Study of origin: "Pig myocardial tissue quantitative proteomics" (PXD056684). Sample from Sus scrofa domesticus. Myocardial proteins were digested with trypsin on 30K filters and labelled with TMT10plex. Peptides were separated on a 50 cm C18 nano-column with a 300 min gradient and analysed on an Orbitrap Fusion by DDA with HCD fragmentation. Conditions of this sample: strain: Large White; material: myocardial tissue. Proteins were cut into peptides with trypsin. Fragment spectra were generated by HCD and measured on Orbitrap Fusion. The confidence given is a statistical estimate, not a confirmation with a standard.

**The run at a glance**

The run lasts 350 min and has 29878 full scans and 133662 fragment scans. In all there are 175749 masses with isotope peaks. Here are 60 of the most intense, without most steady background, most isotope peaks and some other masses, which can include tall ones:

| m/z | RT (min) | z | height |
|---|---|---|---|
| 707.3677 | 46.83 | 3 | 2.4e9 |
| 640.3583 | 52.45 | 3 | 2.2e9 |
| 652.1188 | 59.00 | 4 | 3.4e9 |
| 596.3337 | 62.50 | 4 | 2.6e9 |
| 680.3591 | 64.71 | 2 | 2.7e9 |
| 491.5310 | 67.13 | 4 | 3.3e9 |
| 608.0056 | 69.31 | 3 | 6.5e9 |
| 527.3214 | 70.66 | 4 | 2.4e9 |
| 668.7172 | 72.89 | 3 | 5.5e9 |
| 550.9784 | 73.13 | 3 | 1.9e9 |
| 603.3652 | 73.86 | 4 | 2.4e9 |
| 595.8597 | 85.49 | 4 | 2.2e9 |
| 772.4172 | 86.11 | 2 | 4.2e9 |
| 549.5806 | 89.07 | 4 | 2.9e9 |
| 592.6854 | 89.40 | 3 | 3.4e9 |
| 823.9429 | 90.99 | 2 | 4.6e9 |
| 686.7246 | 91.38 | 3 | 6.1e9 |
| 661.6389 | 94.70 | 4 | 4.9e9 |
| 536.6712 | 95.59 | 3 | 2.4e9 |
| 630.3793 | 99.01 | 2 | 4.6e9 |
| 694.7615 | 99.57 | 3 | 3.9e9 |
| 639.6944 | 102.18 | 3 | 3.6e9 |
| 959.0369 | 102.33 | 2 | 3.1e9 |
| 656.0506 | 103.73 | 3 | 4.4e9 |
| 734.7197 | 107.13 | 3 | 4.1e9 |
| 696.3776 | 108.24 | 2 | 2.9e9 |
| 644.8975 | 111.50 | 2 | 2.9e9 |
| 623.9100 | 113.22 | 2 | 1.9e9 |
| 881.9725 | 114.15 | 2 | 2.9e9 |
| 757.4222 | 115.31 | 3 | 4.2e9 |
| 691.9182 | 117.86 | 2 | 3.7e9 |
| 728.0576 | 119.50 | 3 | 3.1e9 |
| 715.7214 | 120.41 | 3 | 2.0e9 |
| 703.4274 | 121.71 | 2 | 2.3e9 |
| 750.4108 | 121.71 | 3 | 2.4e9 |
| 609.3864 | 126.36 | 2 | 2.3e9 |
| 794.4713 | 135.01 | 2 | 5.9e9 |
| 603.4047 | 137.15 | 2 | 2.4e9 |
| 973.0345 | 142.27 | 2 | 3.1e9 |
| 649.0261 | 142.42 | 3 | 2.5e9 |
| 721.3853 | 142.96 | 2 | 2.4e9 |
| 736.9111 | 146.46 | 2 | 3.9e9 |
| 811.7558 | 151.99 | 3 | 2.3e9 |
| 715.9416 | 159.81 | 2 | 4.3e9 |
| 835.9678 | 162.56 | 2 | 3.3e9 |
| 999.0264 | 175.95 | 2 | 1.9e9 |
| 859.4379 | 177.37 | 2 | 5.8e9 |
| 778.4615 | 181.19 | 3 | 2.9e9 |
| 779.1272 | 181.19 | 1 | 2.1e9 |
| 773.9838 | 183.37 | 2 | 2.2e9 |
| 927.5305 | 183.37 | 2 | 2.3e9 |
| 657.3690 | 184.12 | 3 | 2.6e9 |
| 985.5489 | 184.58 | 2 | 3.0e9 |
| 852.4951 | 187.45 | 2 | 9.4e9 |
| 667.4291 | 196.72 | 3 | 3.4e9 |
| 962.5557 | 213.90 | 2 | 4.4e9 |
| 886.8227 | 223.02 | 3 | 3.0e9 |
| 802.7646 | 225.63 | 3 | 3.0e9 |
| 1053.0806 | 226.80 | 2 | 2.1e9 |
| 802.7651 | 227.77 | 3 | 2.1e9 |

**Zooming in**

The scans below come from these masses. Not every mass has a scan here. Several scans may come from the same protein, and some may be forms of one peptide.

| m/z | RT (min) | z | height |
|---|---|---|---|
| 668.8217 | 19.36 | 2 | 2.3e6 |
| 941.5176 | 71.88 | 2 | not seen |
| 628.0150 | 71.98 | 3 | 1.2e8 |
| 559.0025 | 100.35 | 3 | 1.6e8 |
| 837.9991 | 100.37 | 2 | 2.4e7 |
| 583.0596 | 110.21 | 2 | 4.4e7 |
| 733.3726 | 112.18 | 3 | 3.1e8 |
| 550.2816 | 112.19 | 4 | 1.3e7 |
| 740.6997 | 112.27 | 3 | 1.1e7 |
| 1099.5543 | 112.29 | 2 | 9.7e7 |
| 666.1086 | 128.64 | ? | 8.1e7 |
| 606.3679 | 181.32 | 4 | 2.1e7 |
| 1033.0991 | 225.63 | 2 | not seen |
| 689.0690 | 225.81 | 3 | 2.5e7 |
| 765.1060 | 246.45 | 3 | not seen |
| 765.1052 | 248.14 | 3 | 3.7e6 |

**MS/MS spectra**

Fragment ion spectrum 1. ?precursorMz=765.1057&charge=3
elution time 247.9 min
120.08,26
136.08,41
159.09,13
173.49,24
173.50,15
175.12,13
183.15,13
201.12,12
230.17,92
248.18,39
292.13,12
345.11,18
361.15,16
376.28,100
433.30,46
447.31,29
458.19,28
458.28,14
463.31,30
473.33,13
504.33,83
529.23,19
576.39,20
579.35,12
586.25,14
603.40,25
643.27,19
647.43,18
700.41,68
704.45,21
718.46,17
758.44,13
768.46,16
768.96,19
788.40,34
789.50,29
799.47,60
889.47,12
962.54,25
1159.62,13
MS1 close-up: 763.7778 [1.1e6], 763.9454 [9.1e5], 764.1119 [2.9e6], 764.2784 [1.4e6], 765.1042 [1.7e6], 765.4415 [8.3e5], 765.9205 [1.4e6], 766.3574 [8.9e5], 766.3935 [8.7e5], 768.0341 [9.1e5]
Assignment: (tmt)-K(succ)LEVYQSIADLTVGAK(tmt)
Confidence in the match: 0.90
Assignments: 376.28 = y1+; 447.31 = y2+; 504.33 = y3+; 603.40 = y4+; 704.45 = y5+; 458.28 = b1+; 700.41 = b3+; 799.47 = b4+; 962.54 = b5+; 1159.62 = b7-H2O+; 201.12 = internal-SI; 292.13 = internal-YQ; 136.08 = Imm-Y; 230.17 = intact tag

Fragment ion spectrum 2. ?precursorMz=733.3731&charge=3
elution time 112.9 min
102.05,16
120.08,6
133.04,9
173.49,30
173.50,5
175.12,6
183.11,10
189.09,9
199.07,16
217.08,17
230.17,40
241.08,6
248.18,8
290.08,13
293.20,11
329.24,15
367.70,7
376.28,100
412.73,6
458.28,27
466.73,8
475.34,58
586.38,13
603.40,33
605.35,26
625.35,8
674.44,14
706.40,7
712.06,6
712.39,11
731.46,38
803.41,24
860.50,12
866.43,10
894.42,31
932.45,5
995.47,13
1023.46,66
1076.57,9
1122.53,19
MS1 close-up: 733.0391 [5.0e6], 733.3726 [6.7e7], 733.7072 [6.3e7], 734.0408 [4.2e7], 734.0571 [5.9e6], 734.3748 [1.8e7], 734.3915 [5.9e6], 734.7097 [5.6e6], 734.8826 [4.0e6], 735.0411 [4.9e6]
Assignment: (tmt)-VEFEC(cam)EVSEEGAQVK(tmt)
Confidence in the match: 0.99
Assignments: 376.28 = y1+; 475.34 = y2+; 603.40 = y3+; 674.44 = y4+; 731.46 = y5+; 860.50 = y6+; 1076.57 = y8+; 329.24 = b1+; 458.28 = b2+; 605.35 = b3+; 894.42 = b5+; 1023.46 = b6+; 1122.53 = b7+; 586.38 = y3-NH3+; 866.43 = a5+; 995.47 = a6+; 189.09 = internal-SE-CO; 199.07 = internal-SE-H2O; 217.08 = internal-SE; 290.08 = internal-EC(cam); 102.05 = Imm-E; 120.08 = Imm-F; 133.04 = Imm-C(cam); 230.17 = intact tag

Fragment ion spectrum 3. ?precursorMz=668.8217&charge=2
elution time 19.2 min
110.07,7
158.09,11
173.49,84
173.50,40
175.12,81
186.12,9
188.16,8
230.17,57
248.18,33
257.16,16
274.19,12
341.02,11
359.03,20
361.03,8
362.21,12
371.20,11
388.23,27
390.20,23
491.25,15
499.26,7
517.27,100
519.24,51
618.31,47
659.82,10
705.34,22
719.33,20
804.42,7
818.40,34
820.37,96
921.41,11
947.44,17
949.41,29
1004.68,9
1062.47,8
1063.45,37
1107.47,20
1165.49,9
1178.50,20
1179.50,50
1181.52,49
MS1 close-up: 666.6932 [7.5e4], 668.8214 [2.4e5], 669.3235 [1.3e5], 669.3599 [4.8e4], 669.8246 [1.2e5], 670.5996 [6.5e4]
Assignment: (tmt)-C(cam)EVSDENVR
Confidence in the match: 0.99
Assignments: 175.12 = y1+; 274.19 = y2+; 388.23 = y3+; 517.27 = y4+; 719.33 = y6+; 818.40 = y7+; 947.44 = y8+; 390.20 = b1+; 519.24 = b2+; 618.31 = b3+; 705.34 = b4+; 820.37 = b5+; 949.41 = b6+; 1063.45 = b7+; 158.09 = y1-NH3+; 257.16 = y2-NH3+; 371.20 = y3-NH3+; 499.26 = y4-H2O+; 362.21 = a1+; 491.25 = a2+; 921.41 = a6+; 659.82 = p-H2O++; 230.17 = intact tag

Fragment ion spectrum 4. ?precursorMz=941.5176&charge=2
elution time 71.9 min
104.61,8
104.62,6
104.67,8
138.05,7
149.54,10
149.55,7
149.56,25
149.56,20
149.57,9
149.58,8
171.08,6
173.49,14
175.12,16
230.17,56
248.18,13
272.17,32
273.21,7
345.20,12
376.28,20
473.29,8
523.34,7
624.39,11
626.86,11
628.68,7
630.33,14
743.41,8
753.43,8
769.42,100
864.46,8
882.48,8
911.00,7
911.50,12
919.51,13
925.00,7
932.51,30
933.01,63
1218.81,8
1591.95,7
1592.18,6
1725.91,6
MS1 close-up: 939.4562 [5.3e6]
Assignment: (tmt)-DGVELTREETFK(tmt)
Confidence in the match: 0.99
Assignments: 376.28 = y1+; 523.34 = y2+; 624.39 = y3+; 753.43 = y4+; 882.48 = y5+; 626.86 = y8++; 769.42 = y11++; 345.20 = b1+; 630.33 = b4+; 743.41 = b5+; 864.46 = y5-H2O+; 473.29 = a3+; 932.51 = p-H2O++; 933.01 = p-NH3++; 230.17 = intact tag

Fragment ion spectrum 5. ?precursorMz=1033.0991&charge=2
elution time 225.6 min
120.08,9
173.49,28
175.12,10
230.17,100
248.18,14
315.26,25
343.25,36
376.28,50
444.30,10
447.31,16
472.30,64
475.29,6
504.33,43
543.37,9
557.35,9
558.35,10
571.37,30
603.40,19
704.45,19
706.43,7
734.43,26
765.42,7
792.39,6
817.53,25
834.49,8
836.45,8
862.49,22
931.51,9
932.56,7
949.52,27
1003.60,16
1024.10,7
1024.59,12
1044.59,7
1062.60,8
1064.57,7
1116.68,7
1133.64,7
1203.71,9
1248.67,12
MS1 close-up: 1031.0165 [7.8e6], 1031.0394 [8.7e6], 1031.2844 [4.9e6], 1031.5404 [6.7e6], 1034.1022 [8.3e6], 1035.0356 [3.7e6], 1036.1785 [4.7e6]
Compared with scan 1, the neutral mass is about 228.11 Da lighter. The peaks in common include scan 1's y1+, y2+, y3+, y4+ and y5+. Shifted by that mass: scan 1's b3+ to 472.30 (b2+ here), b4+ to 571.37 (b3+ here), b5+ to 734.43 (b4+ here).
Assignment: (tmt)-LEVYQSIADLTVGAK(tmt)
Confidence in the match: 0.99
Assignments: 376.28 = y1+; 447.31 = y2+; 504.33 = y3+; 603.40 = y4+; 704.45 = y5+; 817.53 = y6+; 932.56 = y7+; 1003.60 = y8+; 1116.68 = y9+; 1203.71 = y10+; 343.25 = b1+; 472.30 = b2+; 571.37 = b3+; 734.43 = b4+; 862.49 = b5+; 949.52 = b6+; 1062.60 = b7+; 1133.64 = b8+; 1248.67 = b9+; 931.51 = b6-H2O+; 1044.59 = b7-H2O+; 315.26 = a1+; 444.30 = a2+; 543.37 = a3+; 706.43 = a4+; 834.49 = a5+; 1024.10 = p-H2O++; 1024.59 = p-NH3++; 230.17 = intact tag

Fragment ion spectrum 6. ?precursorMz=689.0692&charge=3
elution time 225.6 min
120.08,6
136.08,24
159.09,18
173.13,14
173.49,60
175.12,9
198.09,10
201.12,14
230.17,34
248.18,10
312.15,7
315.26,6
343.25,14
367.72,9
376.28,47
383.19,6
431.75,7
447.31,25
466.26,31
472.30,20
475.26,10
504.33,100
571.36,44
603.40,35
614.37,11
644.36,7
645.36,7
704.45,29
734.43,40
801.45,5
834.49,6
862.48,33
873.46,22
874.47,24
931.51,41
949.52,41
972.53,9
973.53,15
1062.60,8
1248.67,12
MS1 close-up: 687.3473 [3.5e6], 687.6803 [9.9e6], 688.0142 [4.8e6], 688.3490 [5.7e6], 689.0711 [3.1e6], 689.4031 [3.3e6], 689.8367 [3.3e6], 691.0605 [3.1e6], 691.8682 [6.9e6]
Same neutral mass as scan 5, in a different charge state and at about the same time. Shared peaks include scan 5's b6+, b7+, b9+, y1+, y2+, y3+, y4+ and y5+.
Assignment: (tmt)-LEVYQSIADLTVGAK(tmt)
Confidence in the match: 0.99
Assignments: 376.28 = y1+; 447.31 = y2+; 504.33 = y3+; 603.40 = y4+; 704.45 = y5+; 343.25 = b1+; 472.30 = b2+; 571.36 = b3+; 734.43 = b4+; 862.48 = b5+; 949.52 = b6+; 1062.60 = b7+; 1248.67 = b9+; 931.51 = b6-H2O+; 315.26 = a1+; 834.49 = a5+; 173.13 = internal-SI-CO; 201.12 = internal-SI; 136.08 = Imm-Y; 230.17 = intact tag

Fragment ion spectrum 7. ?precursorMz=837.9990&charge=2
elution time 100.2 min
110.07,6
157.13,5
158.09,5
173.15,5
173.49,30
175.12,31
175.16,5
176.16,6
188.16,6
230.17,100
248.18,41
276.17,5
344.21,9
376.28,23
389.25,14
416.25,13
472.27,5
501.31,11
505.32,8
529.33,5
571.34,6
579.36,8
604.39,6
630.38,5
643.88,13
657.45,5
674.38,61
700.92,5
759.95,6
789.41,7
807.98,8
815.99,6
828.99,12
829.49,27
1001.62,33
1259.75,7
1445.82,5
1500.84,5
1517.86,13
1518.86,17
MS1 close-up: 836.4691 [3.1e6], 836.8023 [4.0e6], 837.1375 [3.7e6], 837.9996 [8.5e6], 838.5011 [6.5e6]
Assignment: (tmt)-WLK(tmt)DGVELTR
Confidence in the match: 0.99
Assignments: 175.12 = y1+; 276.17 = y2+; 389.25 = y3+; 674.38 = y6+; 789.41 = y7+; 1259.75 = y9+; 630.38 = y9++; 416.25 = b1+; 529.33 = b2+; 1001.62 = b4+; 579.36 = b6++; 643.88 = b7++; 158.09 = y1-NH3+; 828.99 = p-H2O++; 829.49 = p-NH3++; 230.17 = intact tag

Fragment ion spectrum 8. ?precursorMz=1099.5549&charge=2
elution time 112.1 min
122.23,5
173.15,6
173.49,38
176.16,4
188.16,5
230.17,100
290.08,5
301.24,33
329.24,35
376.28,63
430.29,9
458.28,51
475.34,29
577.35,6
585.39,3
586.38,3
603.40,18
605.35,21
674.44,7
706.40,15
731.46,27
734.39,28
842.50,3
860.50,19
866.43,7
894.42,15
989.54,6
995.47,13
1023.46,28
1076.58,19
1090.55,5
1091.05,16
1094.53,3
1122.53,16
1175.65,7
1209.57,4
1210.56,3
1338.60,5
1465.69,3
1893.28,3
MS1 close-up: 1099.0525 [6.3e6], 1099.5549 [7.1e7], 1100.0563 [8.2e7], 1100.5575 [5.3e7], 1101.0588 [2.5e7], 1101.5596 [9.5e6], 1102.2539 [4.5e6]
The same neutral mass as scan 2, in a different charge state. Recurring here: that scan's b7+, y1+, y2+, y3+, y4+, y5+, y6+ and y8+.
Assignment: (tmt)-VEFEC(cam)EVSEEGAQVK(tmt)
Confidence in the match: 0.99
Assignments: 376.28 = y1+; 475.34 = y2+; 603.40 = y3+; 674.44 = y4+; 731.46 = y5+; 860.50 = y6+; 989.54 = y7+; 1076.58 = y8+; 1175.65 = y9+; 329.24 = b1+; 458.28 = b2+; 605.35 = b3+; 734.39 = b4+; 894.42 = b5+; 1023.46 = b6+; 1122.53 = b7+; 1209.57 = b8+; 1338.60 = b9+; 585.39 = y3-H2O+; 586.38 = y3-NH3+; 842.50 = y6-H2O+; 301.24 = a1+; 430.29 = a2+; 577.35 = a3+; 706.40 = a4+; 866.43 = a5+; 995.47 = a6+; 1090.55 = p-H2O++; 1091.05 = p-NH3++; 290.08 = internal-EC(cam); 230.17 = intact tag

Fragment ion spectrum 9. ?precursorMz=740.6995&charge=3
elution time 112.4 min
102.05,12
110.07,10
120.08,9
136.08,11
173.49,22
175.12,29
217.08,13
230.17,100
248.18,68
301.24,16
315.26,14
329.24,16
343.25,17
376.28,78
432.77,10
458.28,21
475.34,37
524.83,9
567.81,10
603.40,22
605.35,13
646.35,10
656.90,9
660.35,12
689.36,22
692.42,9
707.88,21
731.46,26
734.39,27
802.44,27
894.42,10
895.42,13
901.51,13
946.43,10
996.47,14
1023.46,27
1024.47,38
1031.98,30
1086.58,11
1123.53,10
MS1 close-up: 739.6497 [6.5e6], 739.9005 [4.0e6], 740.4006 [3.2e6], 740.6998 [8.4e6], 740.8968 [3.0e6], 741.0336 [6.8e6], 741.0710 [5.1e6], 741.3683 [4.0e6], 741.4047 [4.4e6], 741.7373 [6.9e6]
Compared with scan 2, the neutral mass is about 21.98 Da heavier. Recurring here: that scan's b2+, b3+, b5+, b6+, y1+, y2+, y3+ and y5+.
Assignment: (tmt)-VEFEC(cam)EVSEEGAQVK(tmt) and a sodium ion in place of a proton (+21.982 Da), position not fixed by the fragments
Confidence in the match: 0.90
Assignments: 376.28 = y1+; 475.34 = y2+; 603.40 = y3+; 731.46 = y5+; 946.43 = y14++; 329.24 = b1+; 458.28 = b2+; 605.35 = b3+; 734.39 = b4+; 894.42 = b5+; 1023.46 = b6+; 301.24 = a1+; 102.05 = Imm-E; 120.08 = Imm-F; 230.17 = intact tag

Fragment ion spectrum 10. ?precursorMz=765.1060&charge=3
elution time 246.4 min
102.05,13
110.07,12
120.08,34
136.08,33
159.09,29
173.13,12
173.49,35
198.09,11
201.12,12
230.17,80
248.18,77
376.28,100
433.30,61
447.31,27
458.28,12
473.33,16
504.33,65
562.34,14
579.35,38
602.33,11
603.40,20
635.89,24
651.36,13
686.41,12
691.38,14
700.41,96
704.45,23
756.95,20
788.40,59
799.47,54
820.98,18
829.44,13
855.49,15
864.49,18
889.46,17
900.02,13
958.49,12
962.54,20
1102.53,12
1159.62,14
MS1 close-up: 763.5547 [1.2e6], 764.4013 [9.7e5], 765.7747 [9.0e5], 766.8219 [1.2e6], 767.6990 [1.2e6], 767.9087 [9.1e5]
The same precursor as scan 1. The peaks in common include that scan's b3+, b4+, b5+, y1+, y2+, y3+, y4+ and y5+.
Assignment: (tmt)-K(succ)LEVYQSIADLTVGAK(tmt)
Confidence in the match: 0.90
Assignments: 376.28 = y1+; 447.31 = y2+; 504.33 = y3+; 603.40 = y4+; 704.45 = y5+; 458.28 = b1+; 700.41 = b3+; 799.47 = b4+; 962.54 = b5+; 1159.62 = b7-H2O+; 102.05 = Imm-E; 136.08 = Imm-Y; 230.17 = intact tag

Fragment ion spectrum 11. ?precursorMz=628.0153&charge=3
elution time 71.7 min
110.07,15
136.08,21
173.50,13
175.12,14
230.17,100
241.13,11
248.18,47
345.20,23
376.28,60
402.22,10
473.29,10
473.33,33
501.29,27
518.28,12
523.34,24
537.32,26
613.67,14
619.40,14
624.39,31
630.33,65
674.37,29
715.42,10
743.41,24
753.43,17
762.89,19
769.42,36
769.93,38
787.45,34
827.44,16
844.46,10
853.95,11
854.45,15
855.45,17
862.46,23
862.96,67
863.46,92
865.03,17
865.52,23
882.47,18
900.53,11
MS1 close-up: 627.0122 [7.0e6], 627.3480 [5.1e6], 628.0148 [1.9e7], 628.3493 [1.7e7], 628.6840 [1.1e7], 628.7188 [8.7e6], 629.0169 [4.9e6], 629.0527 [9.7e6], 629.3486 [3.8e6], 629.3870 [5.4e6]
The same neutral mass as scan 4, in a different charge state and at about the same time. Shared peaks include that scan's b4+, b5+, y1+, y2+, y3+, y4+, y5+ and y11++.
Assignment: (tmt)-DGVELTREETFK(tmt)
Confidence in the match: 0.99
Assignments: 376.28 = y1+; 523.34 = y2+; 624.39 = y3+; 753.43 = y4+; 882.47 = y5+; 769.42 = y11++; 345.20 = b1+; 402.22 = b2+; 501.29 = b3+; 630.33 = b4+; 743.41 = b5+; 844.46 = b6+; 473.29 = a3+; 715.42 = a5+; 230.17 = intact tag; 769.93 = y11++ isotope
Probably mixed in: (tmt)-SSNVGLIQLNRPK(tmt) (3+, m/z 628.72): 473.33 = y2+; 518.28 = b3+; 674.37 = b5+; 787.45 = b6+; 900.53 = b7+

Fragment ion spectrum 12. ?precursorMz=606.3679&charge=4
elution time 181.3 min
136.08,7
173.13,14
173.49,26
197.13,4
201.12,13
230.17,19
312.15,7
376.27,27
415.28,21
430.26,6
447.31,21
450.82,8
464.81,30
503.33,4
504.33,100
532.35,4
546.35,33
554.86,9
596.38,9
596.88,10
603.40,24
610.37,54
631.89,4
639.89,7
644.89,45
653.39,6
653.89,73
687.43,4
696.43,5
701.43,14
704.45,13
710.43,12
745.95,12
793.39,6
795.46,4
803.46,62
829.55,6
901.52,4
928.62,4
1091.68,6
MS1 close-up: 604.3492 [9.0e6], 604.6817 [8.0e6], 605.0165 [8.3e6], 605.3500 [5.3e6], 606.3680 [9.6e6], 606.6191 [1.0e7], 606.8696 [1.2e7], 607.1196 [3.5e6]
Against scan 10, this peptide measures about 129.15 Da heavier. The peaks in common include scan 10's y1+, y2+, y3+, y4+ and y5+. Shifted by that mass: that scan's b3+ to 829.55, b4+ to 928.62, b5+ to 1091.68.
Assignment: (tmt)-K(tmt)LEVYQSIADLTVGAK(tmt)
Confidence in the match: 0.99
Assignments: 376.27 = y1+; 447.31 = y2+; 504.33 = y3+; 603.40 = y4+; 704.45 = y5+; 829.55 = b3+; 415.28 = b3++; 928.62 = b4+; 464.81 = b4++; 1091.68 = b5+; 546.35 = b5++; 610.37 = b6++; 653.89 = b7++; 710.43 = b8++; 745.95 = b9++; 803.46 = b10++; 687.43 = y5-NH3+; 644.89 = b7-H2O++; 701.43 = b8-H2O++; 901.52 = b12-H2O++; 173.13 = internal-SI-CO; 201.12 = internal-SI; 136.08 = Imm-Y; 230.17 = intact tag

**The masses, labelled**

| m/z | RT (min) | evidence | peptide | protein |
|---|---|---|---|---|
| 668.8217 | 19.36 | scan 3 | (tmt)-C(cam)EVSDENVR | Myosin-binding protein C, cardiac-type (A0A8D0S2S8) |
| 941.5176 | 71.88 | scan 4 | (tmt)-DGVELTREETFK(tmt) | Myosin-binding protein C, cardiac-type (A0A8D0S2S8) |
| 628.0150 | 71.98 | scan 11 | (tmt)-DGVELTREETFK(tmt) | Myosin-binding protein C, cardiac-type (A0A8D0S2S8) |
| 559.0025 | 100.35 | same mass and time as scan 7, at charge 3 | (tmt)-WLK(tmt)DGVELTR | Myosin-binding protein C, cardiac-type (A0A8D0S2S8) |
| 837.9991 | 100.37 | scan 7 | (tmt)-WLK(tmt)DGVELTR | Myosin-binding protein C, cardiac-type (A0A8D0S2S8) |
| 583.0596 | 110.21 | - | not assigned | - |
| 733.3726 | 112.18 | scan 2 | (tmt)-VEFEC(cam)EVSEEGAQVK(tmt) | Myosin-binding protein C, cardiac-type (A0A8D0S2S8) |
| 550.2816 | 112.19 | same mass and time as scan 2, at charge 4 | (tmt)-VEFEC(cam)EVSEEGAQVK(tmt) | Myosin-binding protein C, cardiac-type (A0A8D0S2S8) |
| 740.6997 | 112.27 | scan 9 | (tmt)-VEFEC(cam)EVSEEGAQVK(tmt) and a sodium ion in place of a proton (+21.982 Da), position not fixed by the fragments | Myosin-binding protein C, cardiac-type (A0A8D0S2S8) |
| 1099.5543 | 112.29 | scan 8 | (tmt)-VEFEC(cam)EVSEEGAQVK(tmt) | Myosin-binding protein C, cardiac-type (A0A8D0S2S8) |
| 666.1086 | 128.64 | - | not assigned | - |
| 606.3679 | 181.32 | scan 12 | (tmt)-K(tmt)LEVYQSIADLTVGAK(tmt) | Myosin-binding protein C, cardiac-type (A0A8D0S2S8) |
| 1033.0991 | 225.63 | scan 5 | (tmt)-LEVYQSIADLTVGAK(tmt) | Myosin-binding protein C, cardiac-type (A0A8D0S2S8) |
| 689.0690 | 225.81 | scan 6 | (tmt)-LEVYQSIADLTVGAK(tmt) | Myosin-binding protein C, cardiac-type (A0A8D0S2S8) |
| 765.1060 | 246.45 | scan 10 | (tmt)-K(succ)LEVYQSIADLTVGAK(tmt) | Myosin-binding protein C, cardiac-type (A0A8D0S2S8) |
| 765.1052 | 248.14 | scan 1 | (tmt)-K(succ)LEVYQSIADLTVGAK(tmt) | Myosin-binding protein C, cardiac-type (A0A8D0S2S8) |

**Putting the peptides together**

- Scans 1, 2, 3, 4, 5, 6, 7, 8, 9, 10, 11 and 12: 6 peptides of Myosin-binding protein C, cardiac-type (A0A8D0S2S8). These scans cover residues 469-498, 542-557 and 564-572 of its 1274 residues.